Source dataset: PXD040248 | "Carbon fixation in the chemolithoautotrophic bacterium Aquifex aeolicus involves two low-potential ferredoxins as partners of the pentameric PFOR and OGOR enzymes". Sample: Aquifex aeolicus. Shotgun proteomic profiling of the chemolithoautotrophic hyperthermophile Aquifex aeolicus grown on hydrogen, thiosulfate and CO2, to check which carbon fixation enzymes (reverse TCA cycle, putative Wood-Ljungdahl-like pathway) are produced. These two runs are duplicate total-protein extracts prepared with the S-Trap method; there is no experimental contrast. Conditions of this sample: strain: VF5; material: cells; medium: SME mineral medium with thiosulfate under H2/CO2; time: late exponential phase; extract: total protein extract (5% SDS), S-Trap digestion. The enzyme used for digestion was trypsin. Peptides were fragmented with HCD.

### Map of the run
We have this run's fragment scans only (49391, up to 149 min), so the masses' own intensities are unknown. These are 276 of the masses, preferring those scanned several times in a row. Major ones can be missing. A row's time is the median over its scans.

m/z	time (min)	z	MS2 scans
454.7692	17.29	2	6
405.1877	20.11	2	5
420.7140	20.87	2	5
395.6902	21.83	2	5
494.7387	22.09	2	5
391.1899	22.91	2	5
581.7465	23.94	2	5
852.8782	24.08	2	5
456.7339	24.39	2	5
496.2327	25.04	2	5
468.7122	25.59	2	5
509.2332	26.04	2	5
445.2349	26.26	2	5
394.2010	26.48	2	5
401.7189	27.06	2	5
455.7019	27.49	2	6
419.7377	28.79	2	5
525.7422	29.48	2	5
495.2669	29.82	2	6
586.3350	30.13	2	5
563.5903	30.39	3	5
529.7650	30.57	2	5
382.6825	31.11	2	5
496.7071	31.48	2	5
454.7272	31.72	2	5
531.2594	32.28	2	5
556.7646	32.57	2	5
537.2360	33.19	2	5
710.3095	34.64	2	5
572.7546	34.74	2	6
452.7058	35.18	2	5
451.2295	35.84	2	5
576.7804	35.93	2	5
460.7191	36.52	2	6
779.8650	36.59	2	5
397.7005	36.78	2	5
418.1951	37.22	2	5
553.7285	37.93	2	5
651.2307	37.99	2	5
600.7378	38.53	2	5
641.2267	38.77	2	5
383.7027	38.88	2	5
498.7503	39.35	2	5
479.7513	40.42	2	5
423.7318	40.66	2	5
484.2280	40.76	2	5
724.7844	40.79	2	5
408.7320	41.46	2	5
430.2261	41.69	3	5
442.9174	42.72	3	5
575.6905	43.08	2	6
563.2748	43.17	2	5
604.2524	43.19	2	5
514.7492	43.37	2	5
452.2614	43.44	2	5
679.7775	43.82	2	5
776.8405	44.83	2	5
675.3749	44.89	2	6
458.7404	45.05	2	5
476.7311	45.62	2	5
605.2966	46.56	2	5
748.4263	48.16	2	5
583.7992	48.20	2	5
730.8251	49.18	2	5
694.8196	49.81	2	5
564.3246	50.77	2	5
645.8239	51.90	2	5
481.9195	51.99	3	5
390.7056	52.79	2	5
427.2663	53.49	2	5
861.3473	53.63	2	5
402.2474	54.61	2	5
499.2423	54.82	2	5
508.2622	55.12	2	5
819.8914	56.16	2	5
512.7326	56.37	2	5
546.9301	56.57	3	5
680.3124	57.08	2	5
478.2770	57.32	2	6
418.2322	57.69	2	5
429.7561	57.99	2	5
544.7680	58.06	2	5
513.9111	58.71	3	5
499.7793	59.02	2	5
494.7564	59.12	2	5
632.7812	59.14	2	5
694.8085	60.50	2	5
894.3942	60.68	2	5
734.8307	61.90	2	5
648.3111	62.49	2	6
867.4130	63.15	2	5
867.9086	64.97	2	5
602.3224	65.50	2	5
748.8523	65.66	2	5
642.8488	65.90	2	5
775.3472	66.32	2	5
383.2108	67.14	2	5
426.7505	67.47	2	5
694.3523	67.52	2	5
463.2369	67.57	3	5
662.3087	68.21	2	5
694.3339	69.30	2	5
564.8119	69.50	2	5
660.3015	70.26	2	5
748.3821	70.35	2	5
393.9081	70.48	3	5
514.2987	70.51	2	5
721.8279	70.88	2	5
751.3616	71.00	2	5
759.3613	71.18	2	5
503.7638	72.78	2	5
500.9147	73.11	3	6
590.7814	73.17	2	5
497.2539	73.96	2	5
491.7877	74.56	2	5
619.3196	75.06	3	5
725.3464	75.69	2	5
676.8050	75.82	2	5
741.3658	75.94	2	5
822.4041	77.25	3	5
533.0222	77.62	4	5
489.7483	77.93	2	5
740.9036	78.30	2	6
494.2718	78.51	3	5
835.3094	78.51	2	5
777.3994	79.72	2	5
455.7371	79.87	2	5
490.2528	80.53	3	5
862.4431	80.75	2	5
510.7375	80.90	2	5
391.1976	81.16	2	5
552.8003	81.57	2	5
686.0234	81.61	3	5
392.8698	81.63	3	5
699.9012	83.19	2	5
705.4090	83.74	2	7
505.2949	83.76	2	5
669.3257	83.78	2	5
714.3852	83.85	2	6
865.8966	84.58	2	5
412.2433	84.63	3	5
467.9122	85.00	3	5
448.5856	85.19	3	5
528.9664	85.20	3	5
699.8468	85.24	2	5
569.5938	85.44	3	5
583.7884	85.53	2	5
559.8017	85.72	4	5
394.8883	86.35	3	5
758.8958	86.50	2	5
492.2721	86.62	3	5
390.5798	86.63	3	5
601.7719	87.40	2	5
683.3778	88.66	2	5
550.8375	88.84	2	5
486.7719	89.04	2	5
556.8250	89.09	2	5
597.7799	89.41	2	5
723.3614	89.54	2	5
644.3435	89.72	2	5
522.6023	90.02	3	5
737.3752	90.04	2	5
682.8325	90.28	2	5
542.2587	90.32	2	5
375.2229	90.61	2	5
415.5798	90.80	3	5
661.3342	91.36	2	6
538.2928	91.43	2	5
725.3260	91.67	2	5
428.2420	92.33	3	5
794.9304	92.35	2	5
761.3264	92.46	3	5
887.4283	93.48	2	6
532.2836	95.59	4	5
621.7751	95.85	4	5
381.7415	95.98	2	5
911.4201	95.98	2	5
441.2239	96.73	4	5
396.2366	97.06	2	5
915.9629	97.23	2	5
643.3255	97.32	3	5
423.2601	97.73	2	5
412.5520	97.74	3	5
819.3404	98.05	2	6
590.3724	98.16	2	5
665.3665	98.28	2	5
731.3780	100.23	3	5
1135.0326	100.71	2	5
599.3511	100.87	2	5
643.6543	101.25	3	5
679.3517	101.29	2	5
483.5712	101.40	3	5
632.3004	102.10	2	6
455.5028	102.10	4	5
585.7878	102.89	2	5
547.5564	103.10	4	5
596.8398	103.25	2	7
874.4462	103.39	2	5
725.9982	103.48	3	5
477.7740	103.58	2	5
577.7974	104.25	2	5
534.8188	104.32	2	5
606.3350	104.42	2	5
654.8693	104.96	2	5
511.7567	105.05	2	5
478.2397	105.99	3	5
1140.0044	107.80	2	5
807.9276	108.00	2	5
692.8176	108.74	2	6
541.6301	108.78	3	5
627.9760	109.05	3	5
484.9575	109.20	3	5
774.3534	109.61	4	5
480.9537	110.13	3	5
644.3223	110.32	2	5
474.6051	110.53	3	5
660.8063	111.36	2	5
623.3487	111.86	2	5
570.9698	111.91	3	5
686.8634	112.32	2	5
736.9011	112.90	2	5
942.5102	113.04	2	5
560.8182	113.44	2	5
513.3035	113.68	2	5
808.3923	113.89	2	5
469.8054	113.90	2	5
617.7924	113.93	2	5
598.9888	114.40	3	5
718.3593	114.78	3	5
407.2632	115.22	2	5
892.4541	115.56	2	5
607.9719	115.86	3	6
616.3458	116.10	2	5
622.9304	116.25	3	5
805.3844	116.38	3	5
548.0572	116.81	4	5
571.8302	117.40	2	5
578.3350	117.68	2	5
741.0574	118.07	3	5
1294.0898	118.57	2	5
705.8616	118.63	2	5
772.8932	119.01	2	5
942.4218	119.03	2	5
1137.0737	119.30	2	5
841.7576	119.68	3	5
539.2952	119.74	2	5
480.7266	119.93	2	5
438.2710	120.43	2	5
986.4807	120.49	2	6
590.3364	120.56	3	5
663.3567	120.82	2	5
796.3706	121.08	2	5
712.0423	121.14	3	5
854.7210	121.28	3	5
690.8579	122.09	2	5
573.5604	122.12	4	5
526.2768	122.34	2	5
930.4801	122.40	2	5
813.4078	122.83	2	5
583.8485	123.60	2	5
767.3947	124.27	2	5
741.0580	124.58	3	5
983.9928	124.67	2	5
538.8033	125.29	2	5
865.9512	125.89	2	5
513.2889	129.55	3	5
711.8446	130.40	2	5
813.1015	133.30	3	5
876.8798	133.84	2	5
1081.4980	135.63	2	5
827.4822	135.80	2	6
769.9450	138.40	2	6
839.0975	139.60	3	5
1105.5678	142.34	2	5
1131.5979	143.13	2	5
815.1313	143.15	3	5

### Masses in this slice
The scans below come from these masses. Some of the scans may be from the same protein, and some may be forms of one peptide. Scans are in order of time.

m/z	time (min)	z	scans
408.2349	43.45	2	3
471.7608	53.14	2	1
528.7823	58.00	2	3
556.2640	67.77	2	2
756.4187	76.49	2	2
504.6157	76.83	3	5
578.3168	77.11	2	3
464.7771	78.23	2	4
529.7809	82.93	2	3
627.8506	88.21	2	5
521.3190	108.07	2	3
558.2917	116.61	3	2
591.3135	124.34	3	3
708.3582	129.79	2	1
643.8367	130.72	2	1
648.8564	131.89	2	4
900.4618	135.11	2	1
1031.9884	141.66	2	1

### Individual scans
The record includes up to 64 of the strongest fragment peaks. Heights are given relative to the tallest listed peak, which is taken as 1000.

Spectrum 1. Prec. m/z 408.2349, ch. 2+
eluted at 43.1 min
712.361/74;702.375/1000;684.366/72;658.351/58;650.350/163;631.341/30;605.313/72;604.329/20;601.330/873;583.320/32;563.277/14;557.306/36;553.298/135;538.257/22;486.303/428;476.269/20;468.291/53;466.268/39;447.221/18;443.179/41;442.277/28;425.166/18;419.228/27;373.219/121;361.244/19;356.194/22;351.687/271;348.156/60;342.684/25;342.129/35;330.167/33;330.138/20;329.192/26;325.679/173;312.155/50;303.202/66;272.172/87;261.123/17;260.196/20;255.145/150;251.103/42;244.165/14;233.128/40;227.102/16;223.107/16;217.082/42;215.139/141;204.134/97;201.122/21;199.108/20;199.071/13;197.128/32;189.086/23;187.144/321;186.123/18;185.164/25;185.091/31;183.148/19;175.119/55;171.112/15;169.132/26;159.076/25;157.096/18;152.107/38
Interpretation: ITDLTPR [0.99]
Fragment matches: y6 702.375, y5 601.330, y4 486.303, a2 187.144, y2-NH3 255.145, b2 215.139, y3 373.219, y2 272.172, y6-H2O 684.366, y1 175.119, y4-H2O 468.291, b3-H2O 312.155, int(TD) 217.082, b3 330.167, y5-H2O 583.320, b2-H2O 197.128, y6-H2O++ 342.684, int(TD-CO) 189.086, y3-NH3 356.194, int(TP) 199.108, int(TP-CO) 171.112, int(TD-H2O) 199.071

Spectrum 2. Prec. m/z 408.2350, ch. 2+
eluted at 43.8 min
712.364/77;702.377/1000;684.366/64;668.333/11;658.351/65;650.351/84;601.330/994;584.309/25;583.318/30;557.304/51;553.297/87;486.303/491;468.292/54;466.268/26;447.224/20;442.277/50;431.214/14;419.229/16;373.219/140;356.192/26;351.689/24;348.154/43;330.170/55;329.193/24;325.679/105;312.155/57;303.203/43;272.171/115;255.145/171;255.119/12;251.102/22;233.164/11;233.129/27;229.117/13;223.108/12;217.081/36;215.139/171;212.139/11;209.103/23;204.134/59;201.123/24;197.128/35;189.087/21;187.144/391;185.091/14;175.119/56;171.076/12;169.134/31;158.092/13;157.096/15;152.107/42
Same precursor as scan 1. Recurring here: scan 1's b2, y1, y2, y3, y4, y5 and y6.
Interpretation: ITDLTPR [0.99]
Fragment matches: y6 702.377, y5 601.330, y4 486.303, a2 187.144, y2-NH3 255.145, b2 215.139, y3 373.219, y2 272.171, y6-H2O 684.366, b3-H2O 312.155, y1 175.119, y4-H2O 468.292, int(TD) 217.081, b2-H2O 197.128, y5-H2O 583.318, y3-NH3 356.192, y5-NH3 584.309, int(DL-CO) 201.123, y6++ 351.689, int(TD-CO) 189.087, int(TDLT) 431.214, y1-NH3 158.092, int(DL) 229.117

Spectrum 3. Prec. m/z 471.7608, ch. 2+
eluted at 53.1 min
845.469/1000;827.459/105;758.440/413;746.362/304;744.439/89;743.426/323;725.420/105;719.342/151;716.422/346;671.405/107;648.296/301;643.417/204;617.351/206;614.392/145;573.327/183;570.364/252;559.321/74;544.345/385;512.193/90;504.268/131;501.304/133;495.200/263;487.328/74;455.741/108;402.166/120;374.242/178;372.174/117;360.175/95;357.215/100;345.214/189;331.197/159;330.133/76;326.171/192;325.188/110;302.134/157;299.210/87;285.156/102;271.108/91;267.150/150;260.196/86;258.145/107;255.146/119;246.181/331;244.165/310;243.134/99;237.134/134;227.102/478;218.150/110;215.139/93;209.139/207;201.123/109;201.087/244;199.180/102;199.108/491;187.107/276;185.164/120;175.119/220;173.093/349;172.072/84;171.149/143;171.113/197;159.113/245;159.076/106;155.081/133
Interpretation: PEVIEEVK [0.98]
Fragment matches: y7 845.469, a2 199.108, b2 227.102, y6 716.422, y2 246.181, y5 617.351, b3 326.171, y4 504.268, int(IEE) 372.174, y7-H2O 827.459, y3-H2O 357.215

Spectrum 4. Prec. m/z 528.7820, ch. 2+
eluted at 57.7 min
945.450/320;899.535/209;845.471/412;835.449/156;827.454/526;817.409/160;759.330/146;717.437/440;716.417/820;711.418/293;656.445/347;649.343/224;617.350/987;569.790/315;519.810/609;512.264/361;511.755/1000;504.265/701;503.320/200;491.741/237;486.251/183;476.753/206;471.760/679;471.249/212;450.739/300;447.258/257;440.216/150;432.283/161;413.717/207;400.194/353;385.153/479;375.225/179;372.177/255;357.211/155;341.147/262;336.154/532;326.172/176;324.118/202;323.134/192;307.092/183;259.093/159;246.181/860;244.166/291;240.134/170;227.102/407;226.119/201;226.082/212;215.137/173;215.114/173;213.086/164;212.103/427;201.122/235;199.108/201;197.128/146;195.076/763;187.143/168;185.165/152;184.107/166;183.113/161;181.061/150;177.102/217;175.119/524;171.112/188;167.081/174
Against scan 3, this peptide measures about 114.04 Da heavier. Shared peaks include that scan's y2, y4, y5, y6 and y7. Moved by the same mass: that scan's b2 to 341.147 (b3 here), b3 to 440.216 (b4 here).
Interpretation: NPEVIEEVK [0.99]
Fragment matches: y5 617.350, y2 246.181, y6 716.417, b2-NH3 195.076, y4 504.265, y8++ 471.760, y7-H2O 827.454, b2 212.103, y7 845.471, b3 341.147, int(IEE) 372.177, b3-NH3 324.118, b3-H2O 323.134, y4-H2O 486.251, y3 375.225, int(PEV) 326.172, a2 184.107, y3-H2O 357.211, b4 440.216

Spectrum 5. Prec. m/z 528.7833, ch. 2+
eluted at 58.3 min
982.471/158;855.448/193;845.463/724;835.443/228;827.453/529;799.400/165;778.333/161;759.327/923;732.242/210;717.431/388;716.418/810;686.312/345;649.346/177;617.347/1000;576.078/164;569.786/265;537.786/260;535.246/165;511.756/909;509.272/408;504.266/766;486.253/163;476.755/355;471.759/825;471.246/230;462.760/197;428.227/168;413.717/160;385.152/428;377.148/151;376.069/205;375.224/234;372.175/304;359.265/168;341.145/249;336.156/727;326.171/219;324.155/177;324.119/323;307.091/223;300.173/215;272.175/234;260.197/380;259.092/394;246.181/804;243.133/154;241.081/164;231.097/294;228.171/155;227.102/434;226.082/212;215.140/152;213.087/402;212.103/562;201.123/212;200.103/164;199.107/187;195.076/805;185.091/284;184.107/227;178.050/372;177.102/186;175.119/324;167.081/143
The same precursor as scan 4. Recurring here: that scan's b3, y2, y3, y4, y5, y6, y7 and y8++.
Interpretation: NPEVIEEVK [0.99]
Fragment matches: y5 617.347, y8++ 471.759, y6 716.418, b2-NH3 195.076, y2 246.181, y4 504.266, y7 845.463, b2 212.103, y7-H2O 827.453, b3-NH3 324.119, int(IEE) 372.175, b3 341.145, y3 375.224, int(EVIE) 471.246, a2 184.107, int(PEV) 326.171, y5-H2O++ 300.173, y8-H2O++ 462.760, y4-H2O 486.253, y2-H2O 228.171

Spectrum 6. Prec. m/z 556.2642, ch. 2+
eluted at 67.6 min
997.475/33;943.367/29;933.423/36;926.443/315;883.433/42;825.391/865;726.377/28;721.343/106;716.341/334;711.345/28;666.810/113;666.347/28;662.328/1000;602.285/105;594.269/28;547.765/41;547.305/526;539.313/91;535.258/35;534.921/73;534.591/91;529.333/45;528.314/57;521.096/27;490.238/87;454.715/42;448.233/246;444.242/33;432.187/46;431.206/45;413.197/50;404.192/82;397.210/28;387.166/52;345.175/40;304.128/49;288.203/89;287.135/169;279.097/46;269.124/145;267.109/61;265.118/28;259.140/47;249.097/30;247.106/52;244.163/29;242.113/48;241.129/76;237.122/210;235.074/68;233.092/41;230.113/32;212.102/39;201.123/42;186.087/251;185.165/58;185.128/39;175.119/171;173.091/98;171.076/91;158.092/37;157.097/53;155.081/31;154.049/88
Interpretation: GGATYDVC[Carbamidomethyl]LR [0.99]
Fragment matches: y5 662.328, y6 825.391, y4 547.305, y7 926.443, b3 186.087, y3 448.233, int(TY-CO) 237.122, y1 175.119, b4 287.135, b4-H2O 269.124, int(AT) 173.091, y2 288.203, y8-H2O++ 490.238, y6-H2O++ 404.192, int(TY-H2O) 247.106, y6++ 413.197, a4 259.140, b5-H2O 432.187, int(YD) 279.097, y3-NH3 431.206, y7-H2O++ 454.715, int(GAT-H2O) 212.102, a3 158.092, y8 997.475, int(GAT) 230.113, int(AT-H2O) 155.081, int(TY) 265.118

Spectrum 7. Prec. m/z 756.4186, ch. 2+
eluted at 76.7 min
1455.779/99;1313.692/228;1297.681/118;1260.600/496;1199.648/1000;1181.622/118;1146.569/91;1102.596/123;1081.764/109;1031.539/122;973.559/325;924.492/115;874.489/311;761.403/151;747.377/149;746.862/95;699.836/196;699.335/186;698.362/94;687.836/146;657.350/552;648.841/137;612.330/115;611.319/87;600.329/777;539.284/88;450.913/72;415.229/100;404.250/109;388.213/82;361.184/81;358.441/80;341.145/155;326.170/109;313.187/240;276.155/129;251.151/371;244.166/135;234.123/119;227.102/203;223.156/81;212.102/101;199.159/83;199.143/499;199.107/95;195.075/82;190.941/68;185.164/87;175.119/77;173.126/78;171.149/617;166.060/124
Interpretation: VVNPEVIEEVKEK [0.99]
Fragment matches: y10 1199.648, y10++ 600.329, a2 171.149, y11++ 657.350, b2 199.143, y8 973.559, y7 874.489, b3 313.187, y11 1313.692, int(PE) 227.102, int(NPE) 341.145, y6 761.403, y11-NH3++ 648.841, y2 276.155, y9 1102.596, int(PEV) 326.170, y3 404.250, int(NP) 212.102, int(PE-CO) 199.107, b5 539.284

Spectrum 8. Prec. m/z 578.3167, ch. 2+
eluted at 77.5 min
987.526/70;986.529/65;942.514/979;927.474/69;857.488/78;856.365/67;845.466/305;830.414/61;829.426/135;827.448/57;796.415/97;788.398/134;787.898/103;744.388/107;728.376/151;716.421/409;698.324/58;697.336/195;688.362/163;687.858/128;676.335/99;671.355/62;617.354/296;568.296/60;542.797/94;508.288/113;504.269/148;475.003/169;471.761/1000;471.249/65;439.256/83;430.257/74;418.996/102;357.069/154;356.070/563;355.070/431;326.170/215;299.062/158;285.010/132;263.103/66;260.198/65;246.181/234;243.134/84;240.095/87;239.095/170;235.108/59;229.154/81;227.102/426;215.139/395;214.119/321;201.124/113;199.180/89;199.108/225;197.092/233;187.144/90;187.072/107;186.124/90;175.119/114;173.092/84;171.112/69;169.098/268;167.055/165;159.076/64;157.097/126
Relative to scan 5, the neutral mass is about 99.07 Da heavier. The peaks in common include scan 5's y2, y4, y5, y6, y7 and y8++.
Interpretation: VNPEVIEEVK [0.99]
Fragment matches: y8++ 471.761, y8 942.514, y6 716.421, b2 214.119, y7 845.466, y5 617.354, y2 246.181, b2-NH3 197.092, int(PEV) 326.170, y4 504.269, a2 186.124, int(PEVI) 439.256, y2-NH3 229.154, int(EVIE) 471.249, int(PEVIE) 568.296, y7-H2O 827.448

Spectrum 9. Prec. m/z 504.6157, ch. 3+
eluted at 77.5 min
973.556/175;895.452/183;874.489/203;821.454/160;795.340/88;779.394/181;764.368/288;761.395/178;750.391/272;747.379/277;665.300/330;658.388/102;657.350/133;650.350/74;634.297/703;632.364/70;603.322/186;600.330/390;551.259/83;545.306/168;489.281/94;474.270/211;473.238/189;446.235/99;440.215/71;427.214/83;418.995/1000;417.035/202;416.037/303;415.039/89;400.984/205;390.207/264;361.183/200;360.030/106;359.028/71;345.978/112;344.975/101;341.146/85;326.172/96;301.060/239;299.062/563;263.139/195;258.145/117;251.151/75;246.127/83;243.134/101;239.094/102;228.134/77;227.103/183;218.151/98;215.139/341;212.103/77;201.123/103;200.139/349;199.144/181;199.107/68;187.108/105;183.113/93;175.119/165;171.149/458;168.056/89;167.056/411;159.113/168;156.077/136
Same neutral mass as scan 7, at another charge. The peaks in common include scan 7's b2, y7, y8, y10++ and y11++.
Interpretation: VVNPEVIEEVKEK [0.99]
Fragment matches: a2 171.149, y10++ 600.330, y7 874.489, b2 199.144, y8 973.556, y11++ 657.350, y2-H2O 258.145, y5 632.364
Looks chimeric with: LHNDANVLC[Carbamidomethyl]LGER/3 at m/z 504.25, with y1 175.119, b2 251.151, y3 361.183, y4 474.270, b5 551.259, y5 634.297, b6 665.300, y6 747.379, b7 764.368

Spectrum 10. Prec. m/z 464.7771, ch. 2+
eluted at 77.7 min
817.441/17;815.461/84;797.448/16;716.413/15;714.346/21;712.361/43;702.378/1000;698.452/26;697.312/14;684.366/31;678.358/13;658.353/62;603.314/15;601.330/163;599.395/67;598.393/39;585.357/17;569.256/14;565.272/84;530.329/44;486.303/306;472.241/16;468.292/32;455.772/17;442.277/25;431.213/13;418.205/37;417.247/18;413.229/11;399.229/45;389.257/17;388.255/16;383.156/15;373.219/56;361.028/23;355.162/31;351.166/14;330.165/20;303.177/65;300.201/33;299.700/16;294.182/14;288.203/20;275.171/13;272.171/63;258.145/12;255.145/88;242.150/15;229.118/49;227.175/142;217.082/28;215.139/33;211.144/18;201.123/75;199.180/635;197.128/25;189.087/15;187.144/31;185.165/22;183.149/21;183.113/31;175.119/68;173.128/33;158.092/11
Against scan 2, the neutral mass is about 113.08 Da heavier. The peaks in common include scan 2's y1, y2, y3, y4, y5 and y6.
Interpretation: LITDLTPR [0.99]
Fragment matches: y6 702.378, a2 199.180, y4 486.303, y5 601.330, b2 227.175, y2-NH3 255.145, y7 815.461, int(DL-CO) 201.123, y1 175.119, y2 272.171, y3 373.219, int(DL) 229.118, y7-H2O++ 399.229, int(IT) 215.139, y4-H2O 468.292, y6-H2O 684.366, int(IT-CO) 187.144, int(TD) 217.082, int(IT-H2O) 197.128, int(ITD) 330.165, parent-H2O++ 455.772, y7-H2O 797.448, int(TD-CO) 189.087, int(TDLT) 431.213, y1-NH3 158.092

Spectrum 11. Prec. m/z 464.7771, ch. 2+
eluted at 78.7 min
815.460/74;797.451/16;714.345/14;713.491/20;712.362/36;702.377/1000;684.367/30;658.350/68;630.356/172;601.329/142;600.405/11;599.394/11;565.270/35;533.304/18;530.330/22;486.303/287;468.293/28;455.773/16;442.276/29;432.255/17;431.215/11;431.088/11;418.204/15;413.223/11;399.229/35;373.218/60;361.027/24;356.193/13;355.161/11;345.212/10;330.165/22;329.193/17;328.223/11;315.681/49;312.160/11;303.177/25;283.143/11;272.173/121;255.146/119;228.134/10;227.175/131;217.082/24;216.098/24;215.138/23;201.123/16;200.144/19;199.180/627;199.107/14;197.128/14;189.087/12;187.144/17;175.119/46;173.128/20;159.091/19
Same precursor as scan 10. The peaks in common include scan 10's b2, y1, y2, y3, y4, y5, y6 and y7.
Interpretation: LITDLTPR [0.99]
Fragment matches: y6 702.377, a2 199.180, y4 486.303, y5 601.329, b2 227.175, y2 272.173, y2-NH3 255.146, y7 815.460, y3 373.218, y1 175.119, y7-H2O++ 399.229, y6-H2O 684.367, y4-H2O 468.293, int(TD) 217.082, int(IT) 215.138, int(ITD) 330.165, int(IT-CO) 187.144, y7-H2O 797.451, parent-H2O++ 455.773, int(IT-H2O) 197.128, int(TP) 199.107, y3-NH3 356.193, int(TD-CO) 189.087, b3 328.223, int(TDLT) 431.215

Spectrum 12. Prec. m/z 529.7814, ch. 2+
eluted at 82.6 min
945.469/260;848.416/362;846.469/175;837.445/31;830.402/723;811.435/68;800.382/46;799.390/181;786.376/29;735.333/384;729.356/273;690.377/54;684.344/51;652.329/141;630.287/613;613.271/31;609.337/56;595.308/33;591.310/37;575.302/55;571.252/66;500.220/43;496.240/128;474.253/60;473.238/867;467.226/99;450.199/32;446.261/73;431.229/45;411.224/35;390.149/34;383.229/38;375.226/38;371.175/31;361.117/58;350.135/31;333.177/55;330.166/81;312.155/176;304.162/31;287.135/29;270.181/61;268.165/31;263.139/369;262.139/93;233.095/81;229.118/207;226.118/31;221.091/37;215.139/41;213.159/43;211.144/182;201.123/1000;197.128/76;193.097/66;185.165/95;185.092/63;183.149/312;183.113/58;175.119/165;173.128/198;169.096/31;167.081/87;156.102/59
Interpretation: LPLC[Carbamidomethyl]EALDK [0.99]
Fragment matches: y8++ 473.238, y7-H2O 830.402, y6 735.333, y7 848.416, a2 183.149, y8 945.469, b2 211.144, y2 262.139, y4 446.261, int(PLC[Carbamidomethyl]EA) 571.252, int(C[Carbamidomethyl]EA) 361.117, y5 575.302, b6 684.344, int(PLC[Carbamidomethyl]E) 500.220, y3 375.226, int(PLC[Carbamidomethyl]) 371.175

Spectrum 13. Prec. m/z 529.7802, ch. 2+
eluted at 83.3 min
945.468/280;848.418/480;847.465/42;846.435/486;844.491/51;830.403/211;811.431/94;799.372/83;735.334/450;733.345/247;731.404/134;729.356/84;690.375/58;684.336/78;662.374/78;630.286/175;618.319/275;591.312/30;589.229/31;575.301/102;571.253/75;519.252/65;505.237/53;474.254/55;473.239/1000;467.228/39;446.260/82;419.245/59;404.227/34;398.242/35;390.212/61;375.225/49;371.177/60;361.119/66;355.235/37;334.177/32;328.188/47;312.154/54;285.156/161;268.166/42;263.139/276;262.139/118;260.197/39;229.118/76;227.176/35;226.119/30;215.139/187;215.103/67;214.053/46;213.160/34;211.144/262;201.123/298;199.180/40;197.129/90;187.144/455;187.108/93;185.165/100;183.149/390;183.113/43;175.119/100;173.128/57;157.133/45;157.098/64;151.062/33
The same precursor as scan 12. Recurring here: that scan's y2, y3, y4, y5, y6, y7, y8 and y8++.
Interpretation: LPLC[Carbamidomethyl]EALDK [0.99]
Fragment matches: y8++ 473.239, y7 848.418, y6 735.334, a2 183.149, int(LD-CO) 201.123, y8 945.468, b2 211.144, y7-H2O 830.403, y2 262.139, y5 575.301, y4 446.260, b6 684.336, int(LD) 229.118, int(PLC[Carbamidomethyl]EA) 571.253, int(C[Carbamidomethyl]EA) 361.119, int(PLC[Carbamidomethyl]) 371.177, y3 375.225

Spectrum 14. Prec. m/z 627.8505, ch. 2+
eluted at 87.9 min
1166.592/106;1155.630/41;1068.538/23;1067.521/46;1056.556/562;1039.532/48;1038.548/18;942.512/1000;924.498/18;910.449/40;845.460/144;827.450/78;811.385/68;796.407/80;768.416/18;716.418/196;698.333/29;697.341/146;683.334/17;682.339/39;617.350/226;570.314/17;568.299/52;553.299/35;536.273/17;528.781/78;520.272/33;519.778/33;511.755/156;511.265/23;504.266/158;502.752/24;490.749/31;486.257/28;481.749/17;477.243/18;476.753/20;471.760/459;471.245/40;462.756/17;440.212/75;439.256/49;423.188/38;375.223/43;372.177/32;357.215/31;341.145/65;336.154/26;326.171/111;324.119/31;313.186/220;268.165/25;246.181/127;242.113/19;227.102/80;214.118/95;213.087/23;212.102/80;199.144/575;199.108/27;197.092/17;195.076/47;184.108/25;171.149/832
Against scan 8, the neutral mass is about 99.07 Da heavier. Recurring here: that scan's y2, y4, y5, y6, y7, y8 and y8++. Shifted by that mass: scan 8's b2 to 313.186 (b3 here).
Interpretation: VVNPEVIEEVK [0.99]
Fragment matches: y8 942.512, a2 171.149, b2 199.144, y9 1056.556, y8++ 471.760, y5 617.350, b3 313.186, y6 716.418, y4 504.266, int(PEVIEE) 697.341, y7 845.460, y2 246.181, int(PEV) 326.171, int(VN) 214.118, int(NP) 212.102, int(PE) 227.102, y9++ 528.781, y7-H2O 827.450, int(VNPE) 440.212, int(NPE) 341.145, int(PEVIE) 568.299, int(PEVI) 439.256, y9-NH3 1039.532, y3 375.223, y10 1155.630, int(EVIE) 471.245, y9-H2O++ 519.778, y9-NH3++ 520.272, int(IEE) 372.177, y3-H2O 357.215, y4-H2O 486.257, int(PE-CO) 199.108, int(NP-CO) 184.108, y9-H2O 1038.548, y8-H2O 924.498, y8-H2O++ 462.756

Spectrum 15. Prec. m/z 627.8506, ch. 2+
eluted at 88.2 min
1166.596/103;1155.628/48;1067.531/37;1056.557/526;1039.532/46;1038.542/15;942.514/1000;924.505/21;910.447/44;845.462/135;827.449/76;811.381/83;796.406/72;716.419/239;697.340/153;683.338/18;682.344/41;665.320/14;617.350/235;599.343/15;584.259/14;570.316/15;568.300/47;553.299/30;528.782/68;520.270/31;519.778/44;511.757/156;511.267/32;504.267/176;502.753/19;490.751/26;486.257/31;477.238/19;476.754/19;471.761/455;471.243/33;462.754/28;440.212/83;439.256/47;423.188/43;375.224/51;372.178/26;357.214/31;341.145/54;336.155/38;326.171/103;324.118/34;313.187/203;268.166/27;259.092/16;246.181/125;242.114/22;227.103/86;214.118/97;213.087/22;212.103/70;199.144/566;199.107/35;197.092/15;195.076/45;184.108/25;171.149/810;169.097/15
The same precursor as scan 14 and at about the same time. Shared peaks include scan 14's y5, y6, y7, y8, y8++, y9, y9++ and y10.
Interpretation: VVNPEVIEEVK [0.99]
Fragment matches: y8 942.514, a2 171.149, b2 199.144, y9 1056.557, y8++ 471.761, y6 716.419, y5 617.350, b3 313.187, y4 504.267, int(PEVIEE) 697.340, y7 845.462, y2 246.181, int(PEV) 326.171, int(VN) 214.118, int(PE) 227.103, int(VNPE) 440.212, y7-H2O 827.449, int(NP) 212.103, y9++ 528.782, int(NPE) 341.145, y3 375.224, y10 1155.628, int(PEVI) 439.256, int(PEVIE) 568.300, y9-NH3 1039.532, y9-H2O++ 519.778, int(PE-CO) 199.107, int(EVIE) 471.243, y3-H2O 357.214, y4-H2O 486.257, y9-NH3++ 520.270, y8-H2O++ 462.754, int(IEE) 372.178, int(NP-CO) 184.108, y8-H2O 924.505, int(EE) 259.092, y5-H2O 599.343, y9-H2O 1038.542

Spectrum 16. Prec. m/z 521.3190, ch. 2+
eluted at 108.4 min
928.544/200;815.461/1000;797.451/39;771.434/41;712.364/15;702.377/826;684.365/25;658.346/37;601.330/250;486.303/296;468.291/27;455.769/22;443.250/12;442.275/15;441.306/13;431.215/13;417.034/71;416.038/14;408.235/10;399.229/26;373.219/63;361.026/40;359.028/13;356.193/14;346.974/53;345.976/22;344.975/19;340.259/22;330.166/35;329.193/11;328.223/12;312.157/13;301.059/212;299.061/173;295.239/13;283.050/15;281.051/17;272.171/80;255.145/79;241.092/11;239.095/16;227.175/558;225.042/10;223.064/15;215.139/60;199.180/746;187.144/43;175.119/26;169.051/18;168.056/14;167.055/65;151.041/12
Against scan 10, the neutral mass is about 113.08 Da heavier. Recurring here: that scan's b2, y1, y2, y3, y4, y5, y6 and y7.
Interpretation: ILITDLTPR [0.99]
Fragment matches: y7 815.461, y6 702.377, a2 199.180, b2 227.175, y4 486.303, y5 601.330, y8 928.544, y2 272.171, y2-NH3 255.145, y3 373.219, int(IT) 215.139, int(IT-CO) 187.144, y7-H2O 797.451, int(ITD) 330.166, y4-H2O 468.291, y1 175.119, y7-H2O++ 399.229, y6-H2O 684.365, b3 340.259, y8-H2O++ 455.769, y3-NH3 356.193, int(TDLT) 431.215, int(ITD-H2O) 312.157, b4 441.306, int(LITD) 443.250, int(LIT) 328.223, y7++ 408.235

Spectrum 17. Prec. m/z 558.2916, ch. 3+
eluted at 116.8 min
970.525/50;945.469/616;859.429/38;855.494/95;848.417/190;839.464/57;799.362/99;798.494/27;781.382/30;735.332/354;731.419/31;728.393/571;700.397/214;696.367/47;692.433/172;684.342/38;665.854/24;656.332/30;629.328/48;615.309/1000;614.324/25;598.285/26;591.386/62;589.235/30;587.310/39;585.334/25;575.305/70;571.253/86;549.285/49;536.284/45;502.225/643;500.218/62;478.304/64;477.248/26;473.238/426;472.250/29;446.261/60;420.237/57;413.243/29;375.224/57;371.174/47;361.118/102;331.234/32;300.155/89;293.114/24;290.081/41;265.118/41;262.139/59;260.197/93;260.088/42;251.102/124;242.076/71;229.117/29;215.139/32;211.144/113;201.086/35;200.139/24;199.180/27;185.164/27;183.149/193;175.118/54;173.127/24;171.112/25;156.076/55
Compared with scan 12, this peptide measures about 614.30 Da heavier. Shared peaks include scan 12's y2, y3, y4, y5, y6, y7, y8 and y8++.
Interpretation: RTEDLLPLC[Carbamidomethyl]EALDK [0.99]
Fragment matches: b5 615.309, b4 502.225, y8 945.469, b6 728.393, y8++ 473.238, y6 735.332, a6 700.397, int(LP-CO) 183.149, y7 848.417, int(LP) 211.144, int(C[Carbamidomethyl]EA) 361.118, int(ALD) 300.155, int(PLC[Carbamidomethyl]EA) 571.253, y5 575.305, int(PLC[Carbamidomethyl]E) 500.218, y4 446.261, y2 262.139, y3 375.224, int(PLC[Carbamidomethyl]) 371.174, int(C[Carbamidomethyl]E) 290.081, a5 587.310, int(PLC[Carbamidomethyl]EAL) 684.342, int(EA) 201.086, int(DL) 229.117, b5-NH3 598.285

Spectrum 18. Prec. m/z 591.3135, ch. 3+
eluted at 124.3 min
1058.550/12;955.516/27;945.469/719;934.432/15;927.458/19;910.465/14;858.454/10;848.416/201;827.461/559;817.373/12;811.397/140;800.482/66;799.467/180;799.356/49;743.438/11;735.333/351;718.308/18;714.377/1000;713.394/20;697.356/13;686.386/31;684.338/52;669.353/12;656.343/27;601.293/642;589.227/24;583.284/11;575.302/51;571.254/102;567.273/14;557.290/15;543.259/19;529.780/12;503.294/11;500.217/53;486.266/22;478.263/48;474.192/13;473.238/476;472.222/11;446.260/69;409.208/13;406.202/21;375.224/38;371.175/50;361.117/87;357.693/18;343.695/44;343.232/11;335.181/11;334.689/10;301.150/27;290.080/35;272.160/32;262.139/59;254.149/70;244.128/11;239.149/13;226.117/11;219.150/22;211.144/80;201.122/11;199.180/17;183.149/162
Against scan 17, the neutral mass is about 99.07 Da heavier. Shared peaks include scan 17's y2, y3, y4, y5, y6, y7, y8 and y8++. Shifted by that mass: scan 17's b4 to 601.293 (b5 here), b5 to 714.377 (b6 here), b6 to 827.461 (b7 here).
Interpretation: VRTEDLLPLC[Carbamidomethyl]EALDK [0.99]
Fragment matches: b6 714.377, y8 945.469, b5 601.293, b7 827.461, y8++ 473.238, y6 735.333, y7 848.416, a7 799.467, int(LP-CO) 183.149, int(PLC[Carbamidomethyl]EA) 571.254, int(C[Carbamidomethyl]EA) 361.117, int(LP) 211.144, y4 446.260, y2 262.139, int(PLC[Carbamidomethyl]E) 500.217, int(PLC[Carbamidomethyl]EAL) 684.338, y5 575.302, int(PLC[Carbamidomethyl]) 371.175, y3 375.224, int(C[Carbamidomethyl]E) 290.080, a6 686.386, b5++ 301.150, b4 486.266, y8-H2O 927.458, y6-NH3 718.308, b6++ 357.693, y5-H2O 557.290, b2-NH3 239.149, b6-NH3 697.356, y9++ 529.780, y9 1058.550, b5-H2O 583.284, y2-H2O 244.128

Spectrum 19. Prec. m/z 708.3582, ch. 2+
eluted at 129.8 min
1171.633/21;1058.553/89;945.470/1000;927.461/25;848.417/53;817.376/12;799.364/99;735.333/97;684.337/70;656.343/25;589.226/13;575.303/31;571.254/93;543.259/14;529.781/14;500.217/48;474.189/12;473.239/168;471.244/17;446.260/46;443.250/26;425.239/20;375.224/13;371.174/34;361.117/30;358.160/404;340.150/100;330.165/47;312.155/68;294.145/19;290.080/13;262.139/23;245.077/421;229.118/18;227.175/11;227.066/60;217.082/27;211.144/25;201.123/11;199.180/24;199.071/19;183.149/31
Relative to scan 17, the neutral mass is about 257.15 Da lighter. Recurring here: scan 17's y2, y3, y4, y5, y6, y7, y8 and y8++. Moved by the same mass: scan 17's b4 to 245.077 (b2 here), b5 to 358.160 (b3 here), b6 to 471.244 (b4 here).
Interpretation: EDLLPLC[Carbamidomethyl]EALDK [0.99]
Fragment matches: y8 945.470, b2 245.077, b3 358.160, y8++ 473.239, b3-H2O 340.150, y6 735.333, int(PLC[Carbamidomethyl]EA) 571.254, y9 1058.553, int(PLC[Carbamidomethyl]EAL) 684.337, b2-H2O 227.066, y7 848.417, int(PLC[Carbamidomethyl]E) 500.217, a3 330.165, y4 446.260, int(PLC[Carbamidomethyl]) 371.174, int(LP-CO) 183.149, y5 575.303, int(C[Carbamidomethyl]EA) 361.117, a2 217.082, a4 443.250, y8-H2O 927.461, int(LP) 211.144, int(LL-CO) 199.180, y2 262.139, y10 1171.633, int(DL) 229.118, b4 471.244, y9++ 529.781, y3 375.224, int(C[Carbamidomethyl]E) 290.080, int(LL) 227.175, int(DL-CO) 201.123

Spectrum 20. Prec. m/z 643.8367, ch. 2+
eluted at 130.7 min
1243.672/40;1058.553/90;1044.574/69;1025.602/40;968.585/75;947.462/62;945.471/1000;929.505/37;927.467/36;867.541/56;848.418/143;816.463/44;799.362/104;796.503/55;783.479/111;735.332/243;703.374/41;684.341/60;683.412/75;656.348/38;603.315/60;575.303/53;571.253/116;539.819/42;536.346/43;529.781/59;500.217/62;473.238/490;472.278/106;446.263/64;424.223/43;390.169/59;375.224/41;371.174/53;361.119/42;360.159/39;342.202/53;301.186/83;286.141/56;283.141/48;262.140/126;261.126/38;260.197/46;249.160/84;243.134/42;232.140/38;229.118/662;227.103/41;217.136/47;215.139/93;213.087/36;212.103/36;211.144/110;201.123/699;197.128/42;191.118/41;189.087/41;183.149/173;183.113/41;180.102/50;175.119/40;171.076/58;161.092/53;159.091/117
Relative to scan 19, the neutral mass is about 129.04 Da lighter. Shared peaks include that scan's y4, y5, y6, y7, y8, y8++, y9 and y9++. Shifted by that mass: that scan's b3 to 229.118 (b2 here), b4 to 342.202 (b3 here).
Interpretation: DLLPLC[Carbamidomethyl]EALDK [0.99]
Fragment matches: y8 945.471, a2 201.123, b2 229.118, y8++ 473.238, y6 735.332, int(LP-CO) 183.149, y7 848.418, y2 262.140, int(PLC[Carbamidomethyl]EA) 571.253, int(LP) 211.144, y9 1058.553, y4 446.263, int(PLC[Carbamidomethyl]E) 500.217, int(PLC[Carbamidomethyl]EAL) 684.341, y9++ 529.781, b3 342.202, y5 575.303, int(PLC[Carbamidomethyl]) 371.174, int(C[Carbamidomethyl]EA) 361.119, y3 375.224, y8-H2O 927.467

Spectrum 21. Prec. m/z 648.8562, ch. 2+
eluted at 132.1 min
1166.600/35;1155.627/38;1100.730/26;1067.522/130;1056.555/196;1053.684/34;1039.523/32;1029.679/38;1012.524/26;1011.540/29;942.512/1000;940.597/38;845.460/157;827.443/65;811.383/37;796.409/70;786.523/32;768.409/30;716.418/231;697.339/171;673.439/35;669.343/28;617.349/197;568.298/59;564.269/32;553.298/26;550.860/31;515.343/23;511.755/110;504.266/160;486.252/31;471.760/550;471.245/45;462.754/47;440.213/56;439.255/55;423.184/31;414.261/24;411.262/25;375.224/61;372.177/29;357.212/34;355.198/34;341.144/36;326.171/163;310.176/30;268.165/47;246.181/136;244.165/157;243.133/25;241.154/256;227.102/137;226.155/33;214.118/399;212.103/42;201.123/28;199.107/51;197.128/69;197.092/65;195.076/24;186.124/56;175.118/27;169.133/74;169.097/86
Relative to scan 15, the neutral mass is about 42.01 Da heavier. Recurring here: scan 15's y4, y5, y6, y7, y8, y8++, y9 and y10. Moved by the same mass: scan 15's b2 to 241.154, b3 to 355.198.
Interpretation: [Acetyl]-VVNPEVIEEVK [0.99]
Fragment matches: y8 942.512, y8++ 471.760, int(VN) 214.118, b2 241.154, y6 716.418, y5 617.349, y9 1056.555, int(PEVIEE) 697.339, int(PEV) 326.171, y4 504.266, y7 845.460, int(PE) 227.102, y2 246.181, y7-H2O 827.443, y3 375.224, int(PEVIE) 568.298, int(VN-CO) 186.124, int(VNPE) 440.213, int(PEVI) 439.255, int(PE-CO) 199.107, y8-H2O++ 462.754, int(EVIE) 471.245, int(NP) 212.103, y10 1155.627, int(NPE) 341.144, b3 355.198, y3-H2O 357.212, b5-NH3 564.269, y9-NH3 1039.523, y4-H2O 486.252, int(IEE) 372.177, int(IE) 243.133

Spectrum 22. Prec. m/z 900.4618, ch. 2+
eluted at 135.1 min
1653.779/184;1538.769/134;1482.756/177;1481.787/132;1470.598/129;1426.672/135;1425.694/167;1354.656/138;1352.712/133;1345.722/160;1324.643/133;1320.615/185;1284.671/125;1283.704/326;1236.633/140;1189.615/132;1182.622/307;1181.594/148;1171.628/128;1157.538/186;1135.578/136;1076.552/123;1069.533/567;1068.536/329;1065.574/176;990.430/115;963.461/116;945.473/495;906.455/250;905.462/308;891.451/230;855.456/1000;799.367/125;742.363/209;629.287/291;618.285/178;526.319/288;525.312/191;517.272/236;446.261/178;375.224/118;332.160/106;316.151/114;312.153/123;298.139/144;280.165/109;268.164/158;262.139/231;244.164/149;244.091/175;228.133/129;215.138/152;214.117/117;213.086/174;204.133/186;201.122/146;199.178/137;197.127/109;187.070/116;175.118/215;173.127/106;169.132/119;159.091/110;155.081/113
Relative to scan 18, the neutral mass is about 27.99 Da heavier. Shared peaks include that scan's y2, y3, y4 and y8. Moved by the same mass: scan 18's b5 to 629.287, b6 to 742.363, b7 to 855.456.
Interpretation: [Formyl]-VRTEDLLPLC[Carbamidomethyl]EALDK [0.60]
Fragment matches: b7 855.456, y8 945.473, b5 629.287, y2 262.139, parent-H2O++ 891.451, b6 742.363, b14 1653.779, y4 446.261, b9 1065.574, b12 1425.694, b11 1354.656, b13 1538.769, y10 1171.628, y3 375.224

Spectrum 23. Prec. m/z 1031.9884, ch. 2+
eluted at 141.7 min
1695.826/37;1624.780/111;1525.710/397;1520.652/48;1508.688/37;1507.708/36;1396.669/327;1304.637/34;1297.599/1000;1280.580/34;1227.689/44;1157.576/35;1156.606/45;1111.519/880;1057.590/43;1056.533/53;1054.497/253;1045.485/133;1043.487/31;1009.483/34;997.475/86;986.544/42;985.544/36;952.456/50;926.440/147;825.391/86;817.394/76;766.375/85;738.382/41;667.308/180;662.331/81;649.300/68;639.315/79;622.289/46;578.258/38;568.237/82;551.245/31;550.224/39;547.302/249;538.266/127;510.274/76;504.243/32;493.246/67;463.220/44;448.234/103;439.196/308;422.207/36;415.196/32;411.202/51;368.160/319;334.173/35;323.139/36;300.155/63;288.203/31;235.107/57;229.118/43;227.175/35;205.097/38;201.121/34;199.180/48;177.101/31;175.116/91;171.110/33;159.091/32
Relative to scan 6, the neutral mass is about 951.45 Da heavier. Shared peaks include that scan's y1, y2, y3, y4, y5, y6, y7 and y8.
Interpretation: GFYAVEVWGGATYDVC[Carbamidomethyl]LR [0.99]
Fragment matches: y11 1297.599, y10 1111.519, y13 1525.710, y12 1396.669, b3 368.160, b4 439.196, y9 1054.497, y4 547.302, b6 667.308, y7 926.440, b5 538.266, y14 1624.780, y3 448.234, y1 175.116, y8 997.475, y6 825.391, b7 766.375, y5 662.331, a6 639.315, a5 510.274, y11++ 649.300, int(AVE) 300.155, int(YA) 235.107, a4 411.202, b8 952.456, int(YAVE) 463.220, int(VE) 229.118, a7 738.382, b2 205.097, y15 1695.826, y13-NH3 1508.688, y13-H2O 1507.708, b9 1009.483, y11-NH3 1280.580, immonium W 159.091, int(EVW) 415.196, y2 288.203, a2 177.101

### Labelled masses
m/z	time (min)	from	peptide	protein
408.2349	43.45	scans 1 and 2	ITDLTPR	pycA
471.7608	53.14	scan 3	PEVIEEVK	pycA
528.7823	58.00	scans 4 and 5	NPEVIEEVK	pycA
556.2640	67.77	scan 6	GGATYDVC[Carbamidomethyl]LR	pycA
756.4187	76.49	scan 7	VVNPEVIEEVKEK	pycA
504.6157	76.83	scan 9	VVNPEVIEEVKEK	pycA
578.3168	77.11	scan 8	VNPEVIEEVK	pycA
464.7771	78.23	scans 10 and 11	LITDLTPR	pycA
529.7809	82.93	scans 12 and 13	LPLC[Carbamidomethyl]EALDK	pycA
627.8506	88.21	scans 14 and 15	VVNPEVIEEVK	pycA
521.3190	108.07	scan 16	ILITDLTPR	pycA
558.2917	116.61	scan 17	RTEDLLPLC[Carbamidomethyl]EALDK	pycA
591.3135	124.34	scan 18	VRTEDLLPLC[Carbamidomethyl]EALDK	pycA
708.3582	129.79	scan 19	EDLLPLC[Carbamidomethyl]EALDK	pycA
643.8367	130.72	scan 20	DLLPLC[Carbamidomethyl]EALDK	pycA
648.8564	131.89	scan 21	[Acetyl]-VVNPEVIEEVK	pycA
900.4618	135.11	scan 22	[Formyl]-VRTEDLLPLC[Carbamidomethyl]EALDK (uncertain)	pycA, if the peptide is right
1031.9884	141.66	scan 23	GFYAVEVWGGATYDVC[Carbamidomethyl]LR	pycA

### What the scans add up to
- Scans 1, 2, 3, 4, 5, 6, 7, 8, 9, 10, 11, 12, 13, 14, 15, 16, 17, 18, 19, 20, 21 and 23: 15 peptides of Pyruvate carboxylase c-terminal domain (pycA, O67484). These scans cover residues 2-14, 27-35, 46-60 and 62-79 of its 655 residues. Scan 22 may belong here too.